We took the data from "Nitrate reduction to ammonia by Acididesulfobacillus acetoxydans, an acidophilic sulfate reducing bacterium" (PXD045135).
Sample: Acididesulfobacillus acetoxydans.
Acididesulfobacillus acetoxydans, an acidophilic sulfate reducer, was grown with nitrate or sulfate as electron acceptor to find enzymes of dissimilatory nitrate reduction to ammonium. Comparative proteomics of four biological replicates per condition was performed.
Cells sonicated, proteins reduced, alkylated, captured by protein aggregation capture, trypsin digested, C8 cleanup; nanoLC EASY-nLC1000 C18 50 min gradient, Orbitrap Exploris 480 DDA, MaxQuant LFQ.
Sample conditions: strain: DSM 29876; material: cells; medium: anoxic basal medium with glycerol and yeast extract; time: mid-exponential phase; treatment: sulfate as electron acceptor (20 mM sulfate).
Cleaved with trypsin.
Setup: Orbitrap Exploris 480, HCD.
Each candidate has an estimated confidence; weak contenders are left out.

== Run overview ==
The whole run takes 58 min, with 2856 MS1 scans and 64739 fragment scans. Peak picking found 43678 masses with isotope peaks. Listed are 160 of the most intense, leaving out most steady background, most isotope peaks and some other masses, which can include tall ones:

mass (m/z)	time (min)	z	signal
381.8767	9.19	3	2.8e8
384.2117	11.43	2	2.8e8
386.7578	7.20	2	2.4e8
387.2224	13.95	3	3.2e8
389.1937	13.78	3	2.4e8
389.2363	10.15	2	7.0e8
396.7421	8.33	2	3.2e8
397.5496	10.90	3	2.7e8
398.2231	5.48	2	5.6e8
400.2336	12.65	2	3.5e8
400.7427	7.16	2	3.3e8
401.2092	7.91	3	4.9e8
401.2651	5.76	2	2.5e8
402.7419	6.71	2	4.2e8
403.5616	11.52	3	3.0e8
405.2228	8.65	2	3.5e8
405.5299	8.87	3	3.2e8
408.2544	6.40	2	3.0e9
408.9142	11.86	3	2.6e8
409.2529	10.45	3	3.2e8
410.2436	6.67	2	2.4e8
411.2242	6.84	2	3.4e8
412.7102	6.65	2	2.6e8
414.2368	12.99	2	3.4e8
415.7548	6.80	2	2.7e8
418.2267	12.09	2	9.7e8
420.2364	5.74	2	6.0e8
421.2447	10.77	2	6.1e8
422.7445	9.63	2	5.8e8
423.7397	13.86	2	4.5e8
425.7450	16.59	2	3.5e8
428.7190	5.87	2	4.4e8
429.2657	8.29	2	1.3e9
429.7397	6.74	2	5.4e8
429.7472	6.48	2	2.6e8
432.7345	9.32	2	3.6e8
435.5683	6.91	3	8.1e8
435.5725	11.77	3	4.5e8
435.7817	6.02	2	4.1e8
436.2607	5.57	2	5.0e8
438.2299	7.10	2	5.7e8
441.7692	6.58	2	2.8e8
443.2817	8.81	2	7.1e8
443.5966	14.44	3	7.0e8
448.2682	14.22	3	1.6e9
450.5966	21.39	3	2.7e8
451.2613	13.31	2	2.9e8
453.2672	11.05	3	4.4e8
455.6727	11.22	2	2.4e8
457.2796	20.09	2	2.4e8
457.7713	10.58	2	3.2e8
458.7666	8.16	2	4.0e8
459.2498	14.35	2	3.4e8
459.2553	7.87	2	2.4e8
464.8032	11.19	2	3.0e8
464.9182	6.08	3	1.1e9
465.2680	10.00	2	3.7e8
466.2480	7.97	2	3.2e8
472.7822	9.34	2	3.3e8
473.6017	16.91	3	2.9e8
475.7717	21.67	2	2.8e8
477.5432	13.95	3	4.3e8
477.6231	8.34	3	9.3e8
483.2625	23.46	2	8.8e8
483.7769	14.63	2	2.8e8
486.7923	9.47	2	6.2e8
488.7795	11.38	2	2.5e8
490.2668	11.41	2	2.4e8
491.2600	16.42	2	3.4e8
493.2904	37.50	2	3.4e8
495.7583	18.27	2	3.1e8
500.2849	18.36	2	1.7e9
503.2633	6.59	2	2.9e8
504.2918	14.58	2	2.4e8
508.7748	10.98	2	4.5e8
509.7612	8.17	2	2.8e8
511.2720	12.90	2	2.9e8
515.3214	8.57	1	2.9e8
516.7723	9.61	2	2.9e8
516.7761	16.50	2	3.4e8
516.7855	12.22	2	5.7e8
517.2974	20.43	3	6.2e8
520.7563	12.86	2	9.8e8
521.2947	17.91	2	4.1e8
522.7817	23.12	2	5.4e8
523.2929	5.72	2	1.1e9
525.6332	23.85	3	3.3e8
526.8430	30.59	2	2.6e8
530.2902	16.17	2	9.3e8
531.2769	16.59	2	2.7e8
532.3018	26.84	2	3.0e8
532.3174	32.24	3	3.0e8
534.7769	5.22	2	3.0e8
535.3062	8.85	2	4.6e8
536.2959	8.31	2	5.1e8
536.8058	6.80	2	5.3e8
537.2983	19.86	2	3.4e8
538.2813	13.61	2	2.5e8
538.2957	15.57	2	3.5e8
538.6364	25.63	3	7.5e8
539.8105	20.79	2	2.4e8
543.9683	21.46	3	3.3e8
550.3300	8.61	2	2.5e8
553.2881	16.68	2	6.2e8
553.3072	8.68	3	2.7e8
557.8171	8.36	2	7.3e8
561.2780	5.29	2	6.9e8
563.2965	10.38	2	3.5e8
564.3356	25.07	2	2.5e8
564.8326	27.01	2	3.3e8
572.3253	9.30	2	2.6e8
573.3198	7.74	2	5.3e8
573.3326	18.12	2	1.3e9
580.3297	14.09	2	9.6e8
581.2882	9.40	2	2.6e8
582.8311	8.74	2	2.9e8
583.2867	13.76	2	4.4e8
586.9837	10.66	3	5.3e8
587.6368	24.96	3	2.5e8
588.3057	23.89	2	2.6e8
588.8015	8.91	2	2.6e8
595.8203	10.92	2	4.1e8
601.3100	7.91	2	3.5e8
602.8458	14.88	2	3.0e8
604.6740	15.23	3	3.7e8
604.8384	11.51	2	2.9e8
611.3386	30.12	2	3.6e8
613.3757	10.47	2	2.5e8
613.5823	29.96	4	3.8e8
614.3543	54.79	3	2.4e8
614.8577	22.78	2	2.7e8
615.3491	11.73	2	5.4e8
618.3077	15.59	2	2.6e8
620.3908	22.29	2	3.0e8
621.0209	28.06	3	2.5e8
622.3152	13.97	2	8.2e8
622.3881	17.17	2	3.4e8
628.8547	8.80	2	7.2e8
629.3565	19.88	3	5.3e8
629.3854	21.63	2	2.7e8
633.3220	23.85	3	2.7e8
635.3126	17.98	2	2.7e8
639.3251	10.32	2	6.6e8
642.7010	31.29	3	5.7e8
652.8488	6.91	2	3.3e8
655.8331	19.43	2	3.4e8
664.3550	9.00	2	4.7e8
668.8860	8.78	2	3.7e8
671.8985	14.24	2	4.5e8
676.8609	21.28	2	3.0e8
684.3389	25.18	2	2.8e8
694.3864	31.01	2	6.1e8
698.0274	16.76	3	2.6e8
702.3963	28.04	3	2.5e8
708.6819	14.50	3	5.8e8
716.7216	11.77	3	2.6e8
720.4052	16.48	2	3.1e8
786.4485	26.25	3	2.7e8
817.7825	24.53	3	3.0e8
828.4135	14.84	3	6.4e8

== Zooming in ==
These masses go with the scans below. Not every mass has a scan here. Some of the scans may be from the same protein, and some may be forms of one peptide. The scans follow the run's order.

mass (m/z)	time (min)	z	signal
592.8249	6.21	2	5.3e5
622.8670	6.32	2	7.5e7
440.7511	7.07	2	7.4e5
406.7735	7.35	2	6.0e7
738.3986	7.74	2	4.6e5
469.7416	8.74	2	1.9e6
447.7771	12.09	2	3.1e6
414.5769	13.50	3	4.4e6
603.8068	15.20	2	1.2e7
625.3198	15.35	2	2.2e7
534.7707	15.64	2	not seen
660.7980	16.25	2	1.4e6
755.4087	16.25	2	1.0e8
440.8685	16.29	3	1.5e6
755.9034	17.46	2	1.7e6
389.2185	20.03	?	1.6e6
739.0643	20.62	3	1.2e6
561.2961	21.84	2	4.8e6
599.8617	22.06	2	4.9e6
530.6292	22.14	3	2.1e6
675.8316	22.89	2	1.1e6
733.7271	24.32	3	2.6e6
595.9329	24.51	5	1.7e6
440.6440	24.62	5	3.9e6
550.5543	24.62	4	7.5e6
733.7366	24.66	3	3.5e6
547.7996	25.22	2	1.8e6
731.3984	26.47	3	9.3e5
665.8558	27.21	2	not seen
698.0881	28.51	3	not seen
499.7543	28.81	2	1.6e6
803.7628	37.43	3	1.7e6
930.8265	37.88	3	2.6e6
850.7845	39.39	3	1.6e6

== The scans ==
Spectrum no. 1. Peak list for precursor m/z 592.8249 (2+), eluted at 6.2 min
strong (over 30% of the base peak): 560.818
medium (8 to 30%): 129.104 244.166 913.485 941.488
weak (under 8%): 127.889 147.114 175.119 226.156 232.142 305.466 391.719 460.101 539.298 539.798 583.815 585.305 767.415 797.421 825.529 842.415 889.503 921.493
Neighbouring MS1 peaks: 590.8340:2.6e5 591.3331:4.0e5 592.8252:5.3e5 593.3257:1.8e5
Call: LRDGSQNAVPK [strong, 85%]
Labelled peaks: 129.104 (y1-H2O); 147.114 (y1); 226.156 (y2-H2O); 244.166 (y2); 391.719 (y8-H2O²⁺); 583.815 (parent-H2O²⁺); 842.415 (b8); 913.485 (a9); 941.488 (b9)

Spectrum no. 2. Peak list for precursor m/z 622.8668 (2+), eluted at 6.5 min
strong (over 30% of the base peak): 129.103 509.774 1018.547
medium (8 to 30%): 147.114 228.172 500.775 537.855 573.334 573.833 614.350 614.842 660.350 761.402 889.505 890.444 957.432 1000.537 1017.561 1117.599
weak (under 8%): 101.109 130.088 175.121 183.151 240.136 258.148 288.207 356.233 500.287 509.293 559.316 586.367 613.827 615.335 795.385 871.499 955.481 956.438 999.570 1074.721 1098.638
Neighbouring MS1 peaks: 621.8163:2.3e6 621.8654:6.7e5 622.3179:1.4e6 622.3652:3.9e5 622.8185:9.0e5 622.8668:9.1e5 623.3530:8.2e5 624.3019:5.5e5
Call: VKQGDTLKVEK [strong, 90%]
Labelled peaks: 101.109 (K immonium); 129.103 (y1-H2O); 130.088 (y1-NH3); 147.114 (y1); 228.172 (b2); 258.148 (y2-H2O); 356.233 (b3); 500.775 (y9-NH3²⁺); 573.334 (y10²⁺); 573.833 (y10²⁺ isotope); 614.350 (parent-NH3²⁺); 871.499 (y8-H2O); 889.505 (y8); 1000.537 (y9-NH3); 1017.561 (y9)

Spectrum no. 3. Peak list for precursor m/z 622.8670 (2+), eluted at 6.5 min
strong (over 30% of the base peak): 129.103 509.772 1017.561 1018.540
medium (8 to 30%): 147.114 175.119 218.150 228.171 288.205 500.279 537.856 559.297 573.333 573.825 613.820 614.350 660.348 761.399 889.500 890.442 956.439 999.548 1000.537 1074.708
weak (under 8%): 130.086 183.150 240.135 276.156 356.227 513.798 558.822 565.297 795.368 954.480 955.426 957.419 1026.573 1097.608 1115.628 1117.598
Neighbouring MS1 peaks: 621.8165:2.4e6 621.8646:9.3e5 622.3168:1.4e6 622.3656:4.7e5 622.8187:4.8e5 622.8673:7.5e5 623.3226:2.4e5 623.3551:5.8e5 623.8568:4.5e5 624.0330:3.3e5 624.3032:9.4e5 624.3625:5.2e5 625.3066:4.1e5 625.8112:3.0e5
Same precursor as scan 2 and at about the same time. The peaks in common include that scan's b2, b3, y1, y8, y9 and y10²⁺.
Call: VKQGDTLKVEK [very strong, 99%]
Labelled peaks: 129.103 (y1-H2O); 130.086 (y1-NH3); 147.114 (y1); 228.171 (b2); 276.156 (y2); 356.227 (b3); 500.279 (y9-H2O²⁺); 573.333 (y10²⁺); 614.350 (parent-NH3²⁺); 889.500 (y8); 999.548 (y9-H2O); 1000.537 (y9-NH3); 1017.561 (y9)

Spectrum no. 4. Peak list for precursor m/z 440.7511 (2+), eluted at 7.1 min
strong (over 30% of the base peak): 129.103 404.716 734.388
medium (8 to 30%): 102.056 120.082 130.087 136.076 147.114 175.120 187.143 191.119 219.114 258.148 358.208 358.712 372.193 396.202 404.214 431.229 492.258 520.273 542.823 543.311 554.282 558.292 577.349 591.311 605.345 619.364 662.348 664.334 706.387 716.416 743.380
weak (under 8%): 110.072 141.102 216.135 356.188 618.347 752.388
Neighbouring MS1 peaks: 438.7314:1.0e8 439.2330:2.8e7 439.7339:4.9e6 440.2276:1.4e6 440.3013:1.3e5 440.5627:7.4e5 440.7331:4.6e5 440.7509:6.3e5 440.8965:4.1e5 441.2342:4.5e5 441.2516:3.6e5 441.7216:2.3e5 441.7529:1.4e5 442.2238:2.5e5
Call: ARTYLEK [very weak, 30%]
Labelled peaks: 102.056 (E immonium); 129.103 (y1-H2O); 130.087 (y1-NH3); 136.076 (Y immonium); 147.114 (y1); 258.148 (y2-H2O); 492.258 (b4); 577.349 (a5); 605.345 (b5); 706.387 (a6); 734.388 (b6)

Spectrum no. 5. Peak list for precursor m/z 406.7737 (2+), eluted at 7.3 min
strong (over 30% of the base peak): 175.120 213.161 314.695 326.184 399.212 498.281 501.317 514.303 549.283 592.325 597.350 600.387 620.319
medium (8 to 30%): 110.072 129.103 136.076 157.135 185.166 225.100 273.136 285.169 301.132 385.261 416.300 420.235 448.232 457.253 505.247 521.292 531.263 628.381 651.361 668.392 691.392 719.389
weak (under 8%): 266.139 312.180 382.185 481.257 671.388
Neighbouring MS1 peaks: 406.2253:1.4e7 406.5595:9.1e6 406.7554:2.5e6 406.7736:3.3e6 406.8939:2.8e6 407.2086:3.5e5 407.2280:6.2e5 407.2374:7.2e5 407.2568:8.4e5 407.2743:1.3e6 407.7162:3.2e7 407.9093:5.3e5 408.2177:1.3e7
Call: no peptide assigned

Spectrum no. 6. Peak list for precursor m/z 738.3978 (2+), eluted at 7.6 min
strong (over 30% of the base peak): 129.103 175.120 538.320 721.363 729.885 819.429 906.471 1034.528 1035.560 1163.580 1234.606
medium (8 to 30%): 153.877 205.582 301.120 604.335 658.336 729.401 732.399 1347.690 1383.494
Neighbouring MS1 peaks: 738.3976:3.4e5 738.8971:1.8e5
Call: KLAEQSSQSTAGIR [very strong, 99%]
Labelled peaks: 175.120 (y1); 604.335 (y6); 729.401 (parent-H2O²⁺); 729.885 (parent-NH3²⁺); 732.399 (y7); 819.429 (y8); 906.471 (y9); 1034.528 (y10); 1163.580 (y11); 1234.606 (y12); 1347.690 (y13)

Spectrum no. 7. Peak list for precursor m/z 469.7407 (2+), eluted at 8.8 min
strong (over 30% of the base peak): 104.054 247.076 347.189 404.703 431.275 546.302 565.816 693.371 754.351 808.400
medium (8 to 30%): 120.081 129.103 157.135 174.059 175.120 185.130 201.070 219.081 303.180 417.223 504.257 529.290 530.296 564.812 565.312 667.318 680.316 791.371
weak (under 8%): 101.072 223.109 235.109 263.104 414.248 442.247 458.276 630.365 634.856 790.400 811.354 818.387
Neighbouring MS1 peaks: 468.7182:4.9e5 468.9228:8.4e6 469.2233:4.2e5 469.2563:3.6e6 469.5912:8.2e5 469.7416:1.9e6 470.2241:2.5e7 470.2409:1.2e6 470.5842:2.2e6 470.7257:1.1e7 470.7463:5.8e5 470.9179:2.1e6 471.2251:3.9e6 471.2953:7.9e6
Call: ALSYSGGQR [strong, 90%]
Labelled peaks: 101.072 (Q immonium); 157.135 (a2); 175.120 (y1); 185.130 (b2); 303.180 (y2); 417.223 (y4); 504.257 (y5); 667.318 (y6); 754.351 (y7)
Likely co-fragmented peptide: MDFDQRK (2+), giving 247.076 (b2); 431.275 (y3); 546.302 (y4); 693.371 (y5); 808.400 (y6)

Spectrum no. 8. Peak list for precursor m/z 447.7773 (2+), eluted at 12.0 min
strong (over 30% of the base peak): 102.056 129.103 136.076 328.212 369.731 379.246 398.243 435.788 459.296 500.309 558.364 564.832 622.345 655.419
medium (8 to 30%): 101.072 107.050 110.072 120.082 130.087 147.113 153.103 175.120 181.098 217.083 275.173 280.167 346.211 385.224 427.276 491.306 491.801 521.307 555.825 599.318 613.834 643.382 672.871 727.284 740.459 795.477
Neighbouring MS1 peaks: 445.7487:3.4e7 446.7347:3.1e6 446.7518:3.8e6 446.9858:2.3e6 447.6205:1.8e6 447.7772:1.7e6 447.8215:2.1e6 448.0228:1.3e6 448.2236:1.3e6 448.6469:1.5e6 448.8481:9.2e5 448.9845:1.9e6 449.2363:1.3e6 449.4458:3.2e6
Call: VGT(-h2o)PVLAGAK [strong, 90%]
Labelled peaks: 129.103 (a2); 130.087 (y1-NH3); 147.113 (y1); 275.173 (y3); 280.167 (internal-T(-h2o)PV); 328.212 (y7²⁺); 346.211 (y4); 369.731 (y8²⁺); 398.243 (y9²⁺); 459.296 (y5); 558.364 (y6); 655.419 (y7); 795.477 (y9)

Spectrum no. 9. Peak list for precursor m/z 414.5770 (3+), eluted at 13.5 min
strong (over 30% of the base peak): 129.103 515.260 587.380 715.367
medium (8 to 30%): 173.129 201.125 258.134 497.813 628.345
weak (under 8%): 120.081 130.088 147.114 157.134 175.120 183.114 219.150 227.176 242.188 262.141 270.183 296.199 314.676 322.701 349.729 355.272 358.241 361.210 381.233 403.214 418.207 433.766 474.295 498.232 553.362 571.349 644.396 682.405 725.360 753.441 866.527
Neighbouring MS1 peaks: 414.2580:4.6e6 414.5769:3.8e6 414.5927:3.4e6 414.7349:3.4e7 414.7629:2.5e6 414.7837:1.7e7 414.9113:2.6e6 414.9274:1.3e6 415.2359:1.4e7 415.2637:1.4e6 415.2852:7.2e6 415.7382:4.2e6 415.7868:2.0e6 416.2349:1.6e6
Call: (pyro)-QGDTLKVEKLK [weak, 60%]
Labelled peaks: 129.103 (y1-H2O); 130.088 (y1-NH3); 147.114 (y1); 242.188 (y2-H2O)

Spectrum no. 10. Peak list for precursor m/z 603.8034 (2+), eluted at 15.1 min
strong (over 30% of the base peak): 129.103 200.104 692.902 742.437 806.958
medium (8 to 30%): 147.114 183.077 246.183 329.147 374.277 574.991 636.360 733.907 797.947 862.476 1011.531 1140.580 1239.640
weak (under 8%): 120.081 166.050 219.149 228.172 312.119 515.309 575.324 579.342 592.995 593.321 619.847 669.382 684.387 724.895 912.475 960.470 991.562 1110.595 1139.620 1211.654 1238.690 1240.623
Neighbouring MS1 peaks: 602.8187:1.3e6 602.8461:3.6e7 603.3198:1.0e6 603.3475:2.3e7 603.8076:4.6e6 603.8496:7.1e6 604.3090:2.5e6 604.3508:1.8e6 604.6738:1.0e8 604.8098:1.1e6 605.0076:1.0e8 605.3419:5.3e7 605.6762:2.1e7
Call: VFEEEGIAQGK [weak, 60%]
Labelled peaks: 120.081 (F immonium); 129.103 (y1-H2O); 147.114 (y1); 219.149 (a2); 960.470 (y9)

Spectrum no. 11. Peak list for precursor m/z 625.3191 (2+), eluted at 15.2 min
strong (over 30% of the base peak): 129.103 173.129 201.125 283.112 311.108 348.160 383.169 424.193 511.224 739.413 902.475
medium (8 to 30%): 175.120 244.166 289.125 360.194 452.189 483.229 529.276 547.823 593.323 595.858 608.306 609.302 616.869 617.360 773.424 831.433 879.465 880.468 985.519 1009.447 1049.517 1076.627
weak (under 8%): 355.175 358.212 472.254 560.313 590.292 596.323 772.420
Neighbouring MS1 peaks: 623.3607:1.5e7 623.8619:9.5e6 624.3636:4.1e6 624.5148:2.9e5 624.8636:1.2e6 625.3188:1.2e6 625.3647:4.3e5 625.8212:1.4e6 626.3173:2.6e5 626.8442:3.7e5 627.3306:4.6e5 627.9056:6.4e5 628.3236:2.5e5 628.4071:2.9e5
Call: SIM(ox)YIPGNNPK [very strong, 99%]
Labelled peaks: 129.103 (y1-H2O); 173.129 (a2); 201.125 (b2); 244.166 (y2); 283.112 (internal-M(ox)Y-CO); 311.108 (internal-M(ox)Y); 348.160 (b3); 358.212 (y3); 383.169 (internal-PGNN); 424.193 (internal-IM(ox)Y); 472.254 (y4); 483.229 (a4); 511.224 (b4); 529.276 (y5); 560.313 (b5-CH4SO); 593.323 (parent-CH4SO²⁺); 609.302 (y6-NH3); 739.413 (y7); 902.475 (y8); 985.519 (y9-CH4SO); 1049.517 (y9)

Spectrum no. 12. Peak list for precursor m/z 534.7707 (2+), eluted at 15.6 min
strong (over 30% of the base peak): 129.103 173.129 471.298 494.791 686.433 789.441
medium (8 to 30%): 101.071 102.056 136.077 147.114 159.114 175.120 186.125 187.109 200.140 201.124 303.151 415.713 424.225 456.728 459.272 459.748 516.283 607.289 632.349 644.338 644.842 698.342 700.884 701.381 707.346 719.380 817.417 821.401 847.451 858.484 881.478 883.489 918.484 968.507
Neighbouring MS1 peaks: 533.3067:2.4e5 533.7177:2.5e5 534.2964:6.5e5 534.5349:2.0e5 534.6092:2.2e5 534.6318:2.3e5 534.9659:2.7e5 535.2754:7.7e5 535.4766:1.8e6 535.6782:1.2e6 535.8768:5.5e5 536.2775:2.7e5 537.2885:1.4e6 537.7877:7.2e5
Call: not identified

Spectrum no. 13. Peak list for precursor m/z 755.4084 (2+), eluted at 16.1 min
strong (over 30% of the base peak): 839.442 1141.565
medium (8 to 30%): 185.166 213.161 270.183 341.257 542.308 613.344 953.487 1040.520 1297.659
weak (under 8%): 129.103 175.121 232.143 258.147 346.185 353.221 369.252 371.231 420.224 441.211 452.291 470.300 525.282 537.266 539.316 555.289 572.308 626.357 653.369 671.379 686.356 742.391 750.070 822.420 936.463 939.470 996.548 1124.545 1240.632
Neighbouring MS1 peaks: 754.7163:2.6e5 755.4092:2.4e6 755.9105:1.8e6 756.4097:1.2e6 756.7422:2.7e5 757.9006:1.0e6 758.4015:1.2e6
Call: VIGVTSNPEAPVNGR [very strong, 99%]
Labelled peaks: 175.121 (y1); 185.166 (a2); 213.161 (b2); 232.143 (y2); 258.147 (internal-GVT); 270.183 (b3); 341.257 (a4); 346.185 (y3); 369.252 (b4); 371.231 (internal-IGVT); 420.224 (y8²⁺); 452.291 (b5-H2O); 470.300 (b5); 525.282 (y5-NH3); 539.316 (b6-H2O); 542.308 (y5); 613.344 (y6); 653.369 (b7-H2O); 671.379 (b7); 742.391 (y7); 822.420 (y8-NH3); 839.442 (y8); 936.463 (y9-NH3); 953.487 (y9); 1040.520 (y10); 1124.545 (y11-NH3); 1141.565 (y11); 1240.632 (y12); 1297.659 (y13)

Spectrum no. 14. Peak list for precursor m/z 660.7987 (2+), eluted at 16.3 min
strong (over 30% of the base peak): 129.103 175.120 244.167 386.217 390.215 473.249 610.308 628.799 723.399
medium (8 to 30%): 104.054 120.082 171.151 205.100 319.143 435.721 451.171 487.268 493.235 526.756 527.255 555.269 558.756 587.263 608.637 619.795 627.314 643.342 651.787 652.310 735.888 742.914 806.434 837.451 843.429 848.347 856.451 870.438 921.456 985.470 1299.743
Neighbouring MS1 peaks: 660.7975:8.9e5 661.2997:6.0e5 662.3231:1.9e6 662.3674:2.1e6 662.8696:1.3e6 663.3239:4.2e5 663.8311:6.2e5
Call: FGMDM(ox)IHSPNR [very strong, 99%]
Labelled peaks: 104.054 (M immonium); 120.082 (F immonium); 175.120 (y1); 205.100 (b2); 386.217 (y3); 435.721 (y7²⁺); 451.171 (b4); 473.249 (y4); 493.235 (y8²⁺); 526.756 (y9-CH4SO²⁺); 527.255 (y9-CH4SO²⁺ isotope); 555.269 (y10-CH4SO²⁺); 558.756 (y9²⁺); 587.263 (y10²⁺); 610.308 (y5); 628.799 (parent-CH4SO²⁺); 651.787 (parent-H2O²⁺); 723.399 (y6); 806.434 (y7-CH4SO); 848.347 (b7); 870.438 (y7); 985.470 (y8)

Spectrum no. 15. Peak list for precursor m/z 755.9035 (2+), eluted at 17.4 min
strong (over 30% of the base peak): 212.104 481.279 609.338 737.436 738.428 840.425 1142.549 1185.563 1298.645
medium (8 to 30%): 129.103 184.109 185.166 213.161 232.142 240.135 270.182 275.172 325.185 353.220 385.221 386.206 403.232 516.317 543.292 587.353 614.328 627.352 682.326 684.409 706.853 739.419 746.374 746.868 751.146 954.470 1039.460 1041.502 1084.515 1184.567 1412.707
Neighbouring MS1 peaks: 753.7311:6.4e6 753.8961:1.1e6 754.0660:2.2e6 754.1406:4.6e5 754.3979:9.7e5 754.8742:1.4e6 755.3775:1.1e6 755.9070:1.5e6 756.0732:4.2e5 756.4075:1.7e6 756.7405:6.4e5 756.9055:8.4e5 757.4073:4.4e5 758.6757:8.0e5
Relative to scan 13, this peptide measures about 0.99 Da heavier. The peaks in common include that scan's b2, b3 and y2. Moved by the same mass: that scan's y5 to 543.292, y6 to 614.328, y8 to 840.425, y9 to 954.470, y10 to 1041.502.
Call: VIGVTSNPEAPVN(deam)GR [strong, 95%]
Labelled peaks: 185.166 (a2); 213.161 (b2); 232.142 (y2); 270.182 (b3); 543.292 (y5); 614.328 (y6); 840.425 (y8); 954.470 (y9); 1041.502 (y10); 1142.549 (y11); 1298.645 (y13)

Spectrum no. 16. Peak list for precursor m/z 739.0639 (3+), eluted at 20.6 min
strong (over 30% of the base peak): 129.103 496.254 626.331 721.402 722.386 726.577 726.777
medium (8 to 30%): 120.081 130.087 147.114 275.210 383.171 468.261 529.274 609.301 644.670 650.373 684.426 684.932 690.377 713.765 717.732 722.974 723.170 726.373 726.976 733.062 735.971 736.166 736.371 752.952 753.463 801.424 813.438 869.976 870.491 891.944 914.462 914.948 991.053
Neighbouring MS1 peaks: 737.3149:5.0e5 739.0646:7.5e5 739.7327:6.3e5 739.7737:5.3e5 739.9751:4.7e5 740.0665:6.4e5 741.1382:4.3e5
Call: FGMDM(ox)IHSPNRLTTPLIKK [weak, 45%] / FGM(ox)DMIHSPNRLTTPLIKK [weak, 40%]
Labelled peaks for the first candidate: 120.081 (F immonium); 129.103 (y1-H2O); 130.087 (y1-NH3); 147.114 (y1); 275.210 (y2); 684.426 (y12²⁺); 684.932 (y12²⁺ isotope); 717.732 (parent-CH4SO³⁺); 733.062 (parent-H2O³⁺); 752.952 (y13²⁺); 914.462 (b16²⁺)

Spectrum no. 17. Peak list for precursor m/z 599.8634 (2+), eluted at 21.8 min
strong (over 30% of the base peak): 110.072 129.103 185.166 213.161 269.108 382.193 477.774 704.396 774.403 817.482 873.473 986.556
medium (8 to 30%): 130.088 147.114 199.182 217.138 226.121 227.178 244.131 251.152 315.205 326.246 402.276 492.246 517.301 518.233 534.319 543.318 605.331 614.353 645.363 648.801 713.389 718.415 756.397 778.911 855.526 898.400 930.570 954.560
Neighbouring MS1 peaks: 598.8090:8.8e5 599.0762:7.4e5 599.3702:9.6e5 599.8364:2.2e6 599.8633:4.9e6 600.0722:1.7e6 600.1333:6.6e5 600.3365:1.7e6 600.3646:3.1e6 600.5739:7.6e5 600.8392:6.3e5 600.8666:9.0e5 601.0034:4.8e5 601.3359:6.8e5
Call: VLLVEQDGVVK [very strong, 99%]
Labelled peaks: 129.103 (y1-H2O); 130.088 (y1-NH3); 147.114 (y1); 185.166 (a2); 199.182 (internal-LL-CO); 213.161 (b2); 227.178 (internal-LL); 326.246 (b3); 402.276 (y4); 517.301 (y5); 645.363 (y6); 756.397 (y7-H2O); 774.403 (y7); 873.473 (y8); 986.556 (y9)
Likely co-fragmented peptide: MIHLVDTTLR (2+), giving 382.193 (b3); 605.331 (y5); 704.396 (y6); 817.482 (y7)

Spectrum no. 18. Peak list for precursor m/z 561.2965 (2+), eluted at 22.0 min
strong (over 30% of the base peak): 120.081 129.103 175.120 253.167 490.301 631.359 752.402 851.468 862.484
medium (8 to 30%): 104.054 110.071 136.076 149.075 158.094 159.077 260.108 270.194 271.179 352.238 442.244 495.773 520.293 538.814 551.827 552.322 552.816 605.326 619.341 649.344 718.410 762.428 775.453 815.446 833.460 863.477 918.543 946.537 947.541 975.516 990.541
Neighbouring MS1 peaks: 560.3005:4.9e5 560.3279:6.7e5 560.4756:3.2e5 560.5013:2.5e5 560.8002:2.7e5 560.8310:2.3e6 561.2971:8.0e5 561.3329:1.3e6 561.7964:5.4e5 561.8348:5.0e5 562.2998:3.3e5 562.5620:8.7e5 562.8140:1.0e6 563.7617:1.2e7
Call: MQSALAFTPR [very strong, 99%]
Labelled peaks: 104.054 (M immonium); 120.081 (F immonium); 158.094 (y1-NH3); 175.120 (y1); 260.108 (b2); 495.773 (y9²⁺); 520.293 (y4); 775.453 (y7); 862.484 (y8); 990.541 (y9)
Likely co-fragmented peptide: LRVFDTTLR (2+), giving 270.194 (b2); 490.301 (y4); 605.326 (y5); 631.359 (b5); 752.402 (y6); 833.460 (b7); 851.468 (y7); 946.537 (b8)

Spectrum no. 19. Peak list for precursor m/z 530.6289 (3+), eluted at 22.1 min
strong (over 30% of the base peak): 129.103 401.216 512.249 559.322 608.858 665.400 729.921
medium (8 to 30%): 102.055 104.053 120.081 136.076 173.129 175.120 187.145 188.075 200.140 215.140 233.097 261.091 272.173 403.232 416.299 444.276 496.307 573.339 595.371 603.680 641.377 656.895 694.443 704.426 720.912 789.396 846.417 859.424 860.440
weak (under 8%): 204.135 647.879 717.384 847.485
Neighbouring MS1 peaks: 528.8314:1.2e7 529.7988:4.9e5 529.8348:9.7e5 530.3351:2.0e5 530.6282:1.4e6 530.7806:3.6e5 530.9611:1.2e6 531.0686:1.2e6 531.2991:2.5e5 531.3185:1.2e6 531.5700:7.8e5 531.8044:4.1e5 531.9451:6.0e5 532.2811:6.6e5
Call: MELVTESRLDKLR [strong, 90%]
Labelled peaks: 102.055 (E immonium); 104.053 (M immonium); 175.120 (y1); 200.140 (y3-NH3²⁺); 233.097 (a2); 261.091 (b2); 416.299 (y3); 444.276 (y7²⁺); 559.322 (y9²⁺); 608.858 (y10²⁺); 665.400 (y11²⁺); 720.912 (y12-H2O²⁺); 729.921 (y12²⁺)

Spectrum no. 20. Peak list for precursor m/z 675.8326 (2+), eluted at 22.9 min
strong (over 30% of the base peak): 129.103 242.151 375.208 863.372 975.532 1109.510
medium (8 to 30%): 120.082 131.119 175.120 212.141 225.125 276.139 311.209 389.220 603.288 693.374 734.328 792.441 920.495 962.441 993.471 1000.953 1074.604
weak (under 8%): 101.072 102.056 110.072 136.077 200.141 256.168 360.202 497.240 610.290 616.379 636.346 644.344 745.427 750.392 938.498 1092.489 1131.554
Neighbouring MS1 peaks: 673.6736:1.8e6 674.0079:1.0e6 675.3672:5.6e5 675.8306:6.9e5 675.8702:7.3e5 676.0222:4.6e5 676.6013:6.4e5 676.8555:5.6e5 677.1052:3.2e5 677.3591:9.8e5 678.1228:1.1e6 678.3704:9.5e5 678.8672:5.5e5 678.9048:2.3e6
Call: LQFVEMNEANR [very strong, 99%]
Labelled peaks: 101.072 (Q immonium); 102.056 (E immonium); 120.082 (F immonium); 175.120 (y1); 225.125 (b2-NH3); 242.151 (b2); 360.202 (y3); 389.220 (b3); 603.288 (y5); 734.328 (y6); 863.372 (y7); 962.441 (y8); 1092.489 (y9-NH3); 1109.510 (y9)
Likely co-fragmented peptide: KTAATDGYNAIQVGFGEKR (3+), giving 636.346 (y5); 693.374 (y6); 792.441 (y7); 920.495 (y8); 993.471 (b10)

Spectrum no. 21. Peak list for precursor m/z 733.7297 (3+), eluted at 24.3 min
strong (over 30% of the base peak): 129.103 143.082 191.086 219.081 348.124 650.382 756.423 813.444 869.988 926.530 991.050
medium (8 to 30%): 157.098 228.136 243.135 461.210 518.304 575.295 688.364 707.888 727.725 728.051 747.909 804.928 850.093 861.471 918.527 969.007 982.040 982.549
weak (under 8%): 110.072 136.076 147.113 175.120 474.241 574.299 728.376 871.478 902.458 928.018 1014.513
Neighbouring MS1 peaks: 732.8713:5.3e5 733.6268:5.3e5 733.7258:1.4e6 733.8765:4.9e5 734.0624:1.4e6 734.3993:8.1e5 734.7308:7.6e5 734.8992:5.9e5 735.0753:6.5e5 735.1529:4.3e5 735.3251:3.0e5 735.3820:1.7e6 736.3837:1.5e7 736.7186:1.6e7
Call: SMELLNPDVRKEVLTGQNR [very strong, 99%]
Labelled peaks: 175.120 (y1); 191.086 (a2); 219.081 (b2); 228.136 (internal-LN); 243.135 (internal-EL); 348.124 (b3); 461.210 (b4); 474.241 (y4); 574.299 (b5); 575.295 (y5); 650.382 (y11²⁺); 727.725 (parent-H2O³⁺); 728.051 (parent-NH3³⁺); 747.909 (y13-NH3²⁺); 756.423 (y13²⁺); 804.928 (y14-NH3²⁺); 813.444 (y14²⁺); 861.471 (y15-NH3²⁺); 869.988 (y15²⁺); 926.530 (y16²⁺); 982.040 (y17-H2O²⁺); 982.549 (y17-H2O²⁺ isotope); 991.050 (y17²⁺)

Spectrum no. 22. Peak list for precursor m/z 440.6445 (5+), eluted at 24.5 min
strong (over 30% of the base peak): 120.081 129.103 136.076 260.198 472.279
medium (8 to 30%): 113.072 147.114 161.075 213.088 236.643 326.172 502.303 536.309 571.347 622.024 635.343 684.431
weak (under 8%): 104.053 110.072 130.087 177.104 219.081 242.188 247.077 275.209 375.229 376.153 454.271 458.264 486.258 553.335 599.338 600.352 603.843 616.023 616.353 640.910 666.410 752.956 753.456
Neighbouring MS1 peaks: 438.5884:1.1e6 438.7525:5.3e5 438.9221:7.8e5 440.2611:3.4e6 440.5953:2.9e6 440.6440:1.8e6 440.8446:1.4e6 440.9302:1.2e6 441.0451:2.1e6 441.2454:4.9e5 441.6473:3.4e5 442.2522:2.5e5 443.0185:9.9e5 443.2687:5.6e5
Call: FGMDMIHSPNRLTTPLIKK [strong, 90%]
Labelled peaks: 104.053 (M immonium); 110.072 (H immonium); 120.081 (F immonium); 129.103 (y1-H2O); 130.087 (y1-NH3); 147.114 (y1); 177.104 (a2); 275.209 (y2); 502.303 (y13³⁺); 622.024 (y16³⁺); 640.910 (y11²⁺); 684.431 (y12²⁺); 752.956 (y13²⁺); 753.456 (y13²⁺ isotope)
Likely co-fragmented peptide: IKELSLYPDLK (3+), giving 242.188 (b2); 260.198 (y2); 375.229 (y3); 472.279 (y4); 571.347 (b5); 635.343 (y5)

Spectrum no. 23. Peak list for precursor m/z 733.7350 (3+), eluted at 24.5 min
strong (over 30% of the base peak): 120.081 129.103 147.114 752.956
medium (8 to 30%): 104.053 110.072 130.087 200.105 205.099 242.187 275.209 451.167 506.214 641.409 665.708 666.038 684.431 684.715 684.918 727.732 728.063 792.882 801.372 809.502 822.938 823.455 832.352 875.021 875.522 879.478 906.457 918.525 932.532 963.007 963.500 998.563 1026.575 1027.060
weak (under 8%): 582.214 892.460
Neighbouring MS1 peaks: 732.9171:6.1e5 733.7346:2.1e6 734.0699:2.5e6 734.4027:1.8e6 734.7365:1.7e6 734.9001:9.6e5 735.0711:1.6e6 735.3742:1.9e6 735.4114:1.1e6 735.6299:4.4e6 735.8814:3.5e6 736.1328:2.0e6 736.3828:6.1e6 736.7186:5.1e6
Same neutral mass as scan 22, in a different charge state and at about the same time. Shared peaks include scan 22's y1, y2, y12²⁺ and y13²⁺.
Call: FGMDMIHSPNRLTTPLIKK [very strong, 99%]
Labelled peaks: 104.053 (M immonium); 110.072 (H immonium); 120.081 (F immonium); 129.103 (y1-H2O); 130.087 (y1-NH3); 147.114 (y1); 205.099 (b2); 242.187 (internal-IK); 275.209 (y2); 451.167 (b4); 582.214 (b5); 665.708 (y17³⁺); 666.038 (y17³⁺ isotope); 684.431 (y12²⁺); 684.715 (y18³⁺); 727.732 (parent-H2O³⁺); 728.063 (parent-NH3³⁺); 752.956 (y13²⁺); 792.882 (b14-NH3²⁺); 809.502 (y14²⁺); 832.352 (b7); 875.021 (y15²⁺); 875.522 (y15²⁺ isotope); 906.457 (b16²⁺); 932.532 (y16²⁺); 963.007 (b17²⁺); 963.500 (b17²⁺ isotope); 1026.575 (y18²⁺); 1027.060 (b18²⁺)

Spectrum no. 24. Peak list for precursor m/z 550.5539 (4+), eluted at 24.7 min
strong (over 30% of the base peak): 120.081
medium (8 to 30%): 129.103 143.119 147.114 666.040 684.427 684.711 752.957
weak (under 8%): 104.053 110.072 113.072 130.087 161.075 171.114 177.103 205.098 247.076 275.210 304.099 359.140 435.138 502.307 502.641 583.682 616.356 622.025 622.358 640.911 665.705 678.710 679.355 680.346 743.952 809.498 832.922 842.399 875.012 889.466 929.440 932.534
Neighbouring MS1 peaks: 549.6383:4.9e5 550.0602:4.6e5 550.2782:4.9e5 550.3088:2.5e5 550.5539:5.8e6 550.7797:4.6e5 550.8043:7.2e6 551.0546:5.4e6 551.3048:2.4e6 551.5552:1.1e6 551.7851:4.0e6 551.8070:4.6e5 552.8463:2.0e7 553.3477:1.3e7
The same neutral mass as scan 22, in a different charge state and at about the same time. The peaks in common include that scan's y1, y2, y11²⁺, y12²⁺, y13²⁺, y13³⁺ and y16³⁺.
Call: FGMDMIHSPNRLTTPLIKK [very strong, 99%]
Labelled peaks: 104.053 (M immonium); 110.072 (H immonium); 120.081 (F immonium); 129.103 (y1-H2O); 130.087 (y1-NH3); 147.114 (y1); 177.103 (a2); 205.098 (b2); 247.076 (internal-MD); 275.210 (y2); 304.099 (internal-GMD); 435.138 (internal-GMDM); 502.307 (y13³⁺); 502.641 (y13³⁺ isotope); 583.682 (y15³⁺); 622.025 (y16³⁺); 622.358 (y16³⁺ isotope); 640.911 (y11²⁺); 665.705 (y17³⁺); 666.040 (y17³⁺ isotope); 684.427 (y12²⁺); 684.711 (y18³⁺); 743.952 (y13-H2O²⁺); 752.957 (y13²⁺); 809.498 (y14²⁺); 875.012 (y15²⁺); 932.534 (y16²⁺)

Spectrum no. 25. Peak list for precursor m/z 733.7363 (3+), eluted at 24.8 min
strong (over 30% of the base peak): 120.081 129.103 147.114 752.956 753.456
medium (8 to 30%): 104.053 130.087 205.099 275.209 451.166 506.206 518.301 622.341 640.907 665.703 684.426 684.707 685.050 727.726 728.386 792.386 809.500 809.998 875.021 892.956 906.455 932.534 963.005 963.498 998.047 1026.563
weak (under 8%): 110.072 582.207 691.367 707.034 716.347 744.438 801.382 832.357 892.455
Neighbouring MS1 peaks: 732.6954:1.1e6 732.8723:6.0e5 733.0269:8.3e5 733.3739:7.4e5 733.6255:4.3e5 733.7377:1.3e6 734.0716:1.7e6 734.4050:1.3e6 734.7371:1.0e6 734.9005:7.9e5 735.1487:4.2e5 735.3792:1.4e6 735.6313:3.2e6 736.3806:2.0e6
The same neutral mass as scan 24, at another charge and at about the same time. The peaks in common include scan 24's y11²⁺, y12²⁺, y13²⁺, y14²⁺, y15²⁺, y16²⁺, y17³⁺ and y18³⁺.
Call: FGMDMIHSPNRLTTPLIKK [very strong, 99%]
Labelled peaks: 104.053 (M immonium); 110.072 (H immonium); 120.081 (F immonium); 129.103 (y1-H2O); 130.087 (y1-NH3); 147.114 (y1); 205.099 (b2); 275.209 (y2); 451.166 (b4); 582.207 (b5); 640.907 (y11²⁺); 665.703 (y17³⁺); 684.426 (y12²⁺); 684.707 (y18³⁺); 727.726 (parent-H2O³⁺); 744.438 (y13-NH3²⁺); 752.956 (y13²⁺); 753.456 (y13²⁺ isotope); 792.386 (b14-H2O²⁺); 801.382 (b14²⁺); 809.500 (y14²⁺); 809.998 (y14²⁺ isotope); 832.357 (b7); 875.021 (y15²⁺); 906.455 (b16²⁺); 932.534 (y16²⁺); 963.005 (b17²⁺); 998.047 (y17²⁺); 1026.563 (y18²⁺)

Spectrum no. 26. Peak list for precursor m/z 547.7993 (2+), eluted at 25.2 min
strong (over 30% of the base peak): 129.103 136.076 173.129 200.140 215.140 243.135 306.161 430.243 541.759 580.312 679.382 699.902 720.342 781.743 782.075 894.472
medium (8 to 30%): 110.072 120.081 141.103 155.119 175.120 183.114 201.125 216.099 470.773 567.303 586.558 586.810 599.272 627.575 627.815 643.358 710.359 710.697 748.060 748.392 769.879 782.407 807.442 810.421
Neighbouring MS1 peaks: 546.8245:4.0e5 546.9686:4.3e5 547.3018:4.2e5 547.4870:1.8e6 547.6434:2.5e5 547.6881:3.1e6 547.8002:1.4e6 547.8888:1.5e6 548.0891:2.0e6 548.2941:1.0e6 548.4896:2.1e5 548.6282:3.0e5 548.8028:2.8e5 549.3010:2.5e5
Call: SLSQVLEYR [very strong, 99%]
Labelled peaks: 136.076 (Y immonium); 173.129 (a2); 175.120 (y1); 183.114 (b2-H2O); 201.125 (b2); 580.312 (y4); 679.382 (y5); 807.442 (y6); 894.472 (y7)

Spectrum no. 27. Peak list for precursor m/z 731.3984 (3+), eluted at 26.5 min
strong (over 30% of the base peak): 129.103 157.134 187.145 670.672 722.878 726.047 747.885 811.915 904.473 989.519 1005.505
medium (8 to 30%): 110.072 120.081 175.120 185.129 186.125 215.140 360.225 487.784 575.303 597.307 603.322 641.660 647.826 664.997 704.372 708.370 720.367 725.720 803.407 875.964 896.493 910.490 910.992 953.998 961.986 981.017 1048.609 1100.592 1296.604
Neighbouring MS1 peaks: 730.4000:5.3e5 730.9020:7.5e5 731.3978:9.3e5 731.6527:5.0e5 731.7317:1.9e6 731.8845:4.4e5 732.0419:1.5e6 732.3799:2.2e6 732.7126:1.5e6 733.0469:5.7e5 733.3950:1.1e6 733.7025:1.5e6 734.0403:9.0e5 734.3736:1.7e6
Call: TLASPSRLEHGFNFFKGVGK [strong, 90%]
Labelled peaks: 110.072 (H immonium); 120.081 (F immonium); 129.103 (y1-H2O); 186.125 (y2-H2O); 187.145 (a2); 215.140 (b2); 360.225 (y4); 575.303 (b11²⁺); 725.720 (parent-NH3³⁺); 896.493 (y8); 910.490 (y16²⁺); 910.992 (y16²⁺ isotope); 953.998 (y17²⁺); 981.017 (y18-NH3²⁺); 989.519 (y18²⁺); 1100.592 (y10)

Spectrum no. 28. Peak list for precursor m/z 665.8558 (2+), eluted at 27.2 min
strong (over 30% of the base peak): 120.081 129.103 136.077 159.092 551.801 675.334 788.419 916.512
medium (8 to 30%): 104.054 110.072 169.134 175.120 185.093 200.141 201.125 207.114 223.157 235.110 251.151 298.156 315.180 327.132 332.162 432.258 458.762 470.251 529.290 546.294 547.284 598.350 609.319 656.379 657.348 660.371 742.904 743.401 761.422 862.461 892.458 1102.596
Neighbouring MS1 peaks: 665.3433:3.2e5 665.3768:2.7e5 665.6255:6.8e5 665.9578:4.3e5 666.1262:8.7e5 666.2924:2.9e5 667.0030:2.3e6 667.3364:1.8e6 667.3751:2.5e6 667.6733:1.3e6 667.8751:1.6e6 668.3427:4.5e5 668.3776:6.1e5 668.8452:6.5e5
Call: LDWKLEELER [very strong, 99%]
Labelled peaks: 159.092 (W immonium); 175.120 (y1); 201.125 (a2); 458.762 (y7²⁺); 546.294 (y4); 551.801 (y8²⁺); 609.319 (y9²⁺); 656.379 (b5); 657.348 (parent-NH3²⁺); 675.334 (y5); 788.419 (y6); 916.512 (y7); 1102.596 (y8)

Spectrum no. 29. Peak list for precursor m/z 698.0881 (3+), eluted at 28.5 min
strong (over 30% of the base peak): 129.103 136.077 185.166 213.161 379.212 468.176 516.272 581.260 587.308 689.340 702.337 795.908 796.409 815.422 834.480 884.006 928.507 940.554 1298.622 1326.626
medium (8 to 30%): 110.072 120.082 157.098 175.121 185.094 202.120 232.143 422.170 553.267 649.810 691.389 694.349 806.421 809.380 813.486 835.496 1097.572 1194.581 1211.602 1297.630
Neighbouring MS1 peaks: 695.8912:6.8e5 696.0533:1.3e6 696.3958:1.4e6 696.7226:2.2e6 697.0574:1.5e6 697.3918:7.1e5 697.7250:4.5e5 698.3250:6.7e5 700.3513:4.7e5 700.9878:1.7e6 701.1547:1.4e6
Call: VLLVEQDGVVKVGTPVLAGAK [weak, 60%]
Labelled peaks: 129.103 (y1-H2O); 185.166 (a2); 213.161 (b2); 813.486 (y9); 834.480 (y17²⁺); 884.006 (y18²⁺); 940.554 (y19²⁺)

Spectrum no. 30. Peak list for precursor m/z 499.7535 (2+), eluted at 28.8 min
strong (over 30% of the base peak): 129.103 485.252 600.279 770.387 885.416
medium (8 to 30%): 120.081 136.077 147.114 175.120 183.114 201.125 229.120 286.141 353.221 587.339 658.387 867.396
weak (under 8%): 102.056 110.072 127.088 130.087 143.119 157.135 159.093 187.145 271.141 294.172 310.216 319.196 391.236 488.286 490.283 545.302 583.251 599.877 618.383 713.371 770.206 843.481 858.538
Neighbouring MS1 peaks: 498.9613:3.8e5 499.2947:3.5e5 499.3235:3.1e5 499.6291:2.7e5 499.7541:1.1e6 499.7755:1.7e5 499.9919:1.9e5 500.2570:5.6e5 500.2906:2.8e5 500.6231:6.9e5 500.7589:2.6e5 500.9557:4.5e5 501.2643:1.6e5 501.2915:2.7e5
Call: IDGLDYFR [very strong, 99%]
Labelled peaks: 120.081 (F immonium); 136.077 (Y immonium); 175.120 (y1); 201.125 (a2); 229.120 (b2); 286.141 (b3); 485.252 (y3); 583.251 (y4-NH3); 600.279 (y4); 713.371 (y5); 770.387 (y6); 867.396 (y7-H2O); 885.416 (y7)

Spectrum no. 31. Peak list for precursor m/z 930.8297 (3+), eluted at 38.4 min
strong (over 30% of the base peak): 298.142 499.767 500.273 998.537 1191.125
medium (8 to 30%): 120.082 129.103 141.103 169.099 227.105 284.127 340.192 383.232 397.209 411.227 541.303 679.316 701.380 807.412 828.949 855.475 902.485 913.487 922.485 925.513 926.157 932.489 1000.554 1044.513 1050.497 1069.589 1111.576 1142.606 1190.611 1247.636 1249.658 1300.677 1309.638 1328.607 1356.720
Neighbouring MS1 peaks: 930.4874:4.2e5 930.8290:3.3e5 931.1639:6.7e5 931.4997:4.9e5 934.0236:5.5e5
Call: APEIPADIITLDLEDSVPPAEKETAR [weak, 60%]
Labelled peaks: 141.103 (a2); 169.099 (b2); 284.127 (internal-PAD); 298.142 (b3); 383.232 (a4); 397.209 (internal-IPAD); 411.227 (b4); 499.767 (y9²⁺); 500.273 (y9²⁺ isotope); 807.412 (b8); 902.485 (b9-H2O); 998.537 (y9); 1190.611 (y22²⁺); 1249.658 (b12)

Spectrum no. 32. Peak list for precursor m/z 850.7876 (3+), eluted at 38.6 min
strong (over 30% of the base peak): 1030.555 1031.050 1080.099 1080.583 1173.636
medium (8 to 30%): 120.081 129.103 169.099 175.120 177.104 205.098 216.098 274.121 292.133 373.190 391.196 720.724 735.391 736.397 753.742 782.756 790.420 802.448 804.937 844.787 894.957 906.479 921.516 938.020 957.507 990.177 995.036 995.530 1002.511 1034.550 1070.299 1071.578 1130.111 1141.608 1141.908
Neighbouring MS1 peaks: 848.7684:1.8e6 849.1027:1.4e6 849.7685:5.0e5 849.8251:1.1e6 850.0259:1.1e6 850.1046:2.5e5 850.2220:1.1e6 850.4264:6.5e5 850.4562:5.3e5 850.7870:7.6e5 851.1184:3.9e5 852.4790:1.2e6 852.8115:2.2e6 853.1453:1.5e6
Call: GFSVVADEIRKLAEQ(deam)SSQSTAGIR [very weak, 35%] / GFSVVADEIR(cit)KLAEQSSQSTAGIR [very weak, 5%]
Labelled peaks for the first candidate: 120.081 (F immonium); 175.120 (y1); 177.104 (a2); 205.098 (b2); 274.121 (b3-H2O); 292.133 (b3); 373.190 (b4-H2O); 391.196 (b4); 753.742 (y21³⁺); 782.756 (y22³⁺); 844.787 (parent-H2O³⁺); 906.479 (y9); 938.020 (y17²⁺); 995.530 (y18²⁺); 1031.050 (y19²⁺); 1071.578 (y20-H2O²⁺); 1080.583 (y20²⁺); 1130.111 (y21²⁺); 1173.636 (y22²⁺)

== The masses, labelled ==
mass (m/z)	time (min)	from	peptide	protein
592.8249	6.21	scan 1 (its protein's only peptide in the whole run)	LRDGSQNAVPK	galK (rests on one peptide)
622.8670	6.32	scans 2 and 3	VKQGDTLKVEK	rplU
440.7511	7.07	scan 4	ARTYLEK (only a guess)	Uncharacterized protein (A0A8S0WXI7), if the peptide is right
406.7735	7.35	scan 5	unknown	-
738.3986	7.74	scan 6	KLAEQSSQSTAGIR	Methyl-accepting chemotaxis protein (MCP) signalling domain (A0A8S0WM98)
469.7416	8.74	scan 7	ALSYSGGQR	ABC transporter (A0A8S0X3U3)
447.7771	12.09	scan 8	VGT(-h2o)PVLAGAK	rplU
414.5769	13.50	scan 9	(pyro)-QGDTLKVEKLK (uncertain)	rplU, if the peptide is right
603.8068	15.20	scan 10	VFEEEGIAQGK (uncertain)	Citrate lyase beta subunit-like (A0A8S0XZ75), if the peptide is right
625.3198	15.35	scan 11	SIM(ox)YIPGNNPK	Citrate lyase beta subunit-like (A0A8S0XZ75)
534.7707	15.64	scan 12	unknown	-
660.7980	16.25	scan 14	FGMDM(ox)IHSPNR	NADH-quinone oxidoreductase subunit G 2 (A0A8S0VWC8)
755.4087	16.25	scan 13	VIGVTSNPEAPVNGR	NADH-quinone oxidoreductase subunit G 2 (A0A8S0VWC8)
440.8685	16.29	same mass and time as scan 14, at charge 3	FGMDM(ox)IHSPNR	NADH-quinone oxidoreductase subunit G 2 (A0A8S0VWC8)
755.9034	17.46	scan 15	VIGVTSNPEAPVN(deam)GR	NADH-quinone oxidoreductase subunit G 2 (A0A8S0VWC8)
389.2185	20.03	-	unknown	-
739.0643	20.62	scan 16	FGMDM(ox)IHSPNRLTTPLIKK (site uncertain)	NADH-quinone oxidoreductase subunit G 2 (A0A8S0VWC8)
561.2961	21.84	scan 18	MQSALAFTPR	Uncharacterized protein (A0A8S0WXI7)
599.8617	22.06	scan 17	VLLVEQDGVVK	rplU
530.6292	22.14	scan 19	MELVTESRLDKLR	Aminopeptidase YpdF (A0A8S0WGS5)
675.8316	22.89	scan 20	LQFVEMNEANR	Glycolate oxidase iron-sulfur subunit (A0A8S0WKM8)
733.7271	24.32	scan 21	SMELLNPDVRKEVLTGQNR	Glucose-1-phosphate adenylyltransferase (A0A8S0WHL3)
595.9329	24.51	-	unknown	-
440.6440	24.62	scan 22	FGMDMIHSPNRLTTPLIKK	NADH-quinone oxidoreductase subunit G 2 (A0A8S0VWC8)
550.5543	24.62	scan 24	FGMDMIHSPNRLTTPLIKK	NADH-quinone oxidoreductase subunit G 2 (A0A8S0VWC8)
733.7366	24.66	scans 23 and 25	FGMDMIHSPNRLTTPLIKK	NADH-quinone oxidoreductase subunit G 2 (A0A8S0VWC8)
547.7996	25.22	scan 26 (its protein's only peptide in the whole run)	SLSQVLEYR	AMP-dependent synthetase/ligase (A0A8S0X500) (rests on one peptide)
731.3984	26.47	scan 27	TLASPSRLEHGFNFFKGVGK	Glycolate oxidase iron-sulfur subunit (A0A8S0WKM8)
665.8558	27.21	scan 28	LDWKLEELER	Citrate lyase beta subunit-like (A0A8S0XZ75)
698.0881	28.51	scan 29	VLLVEQDGVVKVGTPVLAGAK (uncertain)	rplU, if the peptide is right
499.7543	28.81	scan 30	IDGLDYFR	Glycolate oxidase iron-sulfur subunit (A0A8S0WKM8)
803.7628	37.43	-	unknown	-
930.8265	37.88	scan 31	APEIPADIITLDLEDSVPPAEKETAR (uncertain)	Citrate lyase beta subunit-like (A0A8S0XZ75), if the peptide is right
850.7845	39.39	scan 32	GFSVVADEIRKLAEQ(deam)SSQSTAGIR (only a guess)	Methyl-accepting chemotaxis protein (MCP) signalling domain (A0A8S0WM98), if the peptide is right

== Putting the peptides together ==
- Scans 2, 3, 8 and 17: 3 peptides of Large ribosomal subunit protein bL21 (rplU, A0A8S0WKJ6). These scans cover residues 14-24 and 38-58 of its 103 residues. Scans 9 and 29 may belong here too.
- Scans 11 and 28: 2 peptides of Citrate lyase beta subunit-like (DEACI_2824, A0A8S0XZ75). These scans cover residues 6-16 and 104-113 of its 294 residues. Scans 10 and 31 may belong here too.
- Scans 13, 14, 15, 16, 22, 23, 24 and 25: 3 peptides of NADH-quinone oxidoreductase subunit G 2 (DEACI_0614, A0A8S0VWC8). These scans cover residues 246-260 and 268-286 of its 353 residues.
- Scans 20, 27 and 30: 3 peptides of Glycolate oxidase iron-sulfur subunit (DEACI_0107, A0A8S0WKM8). These scans cover residues 109-128, 134-141 and 333-343 of its 415 residues.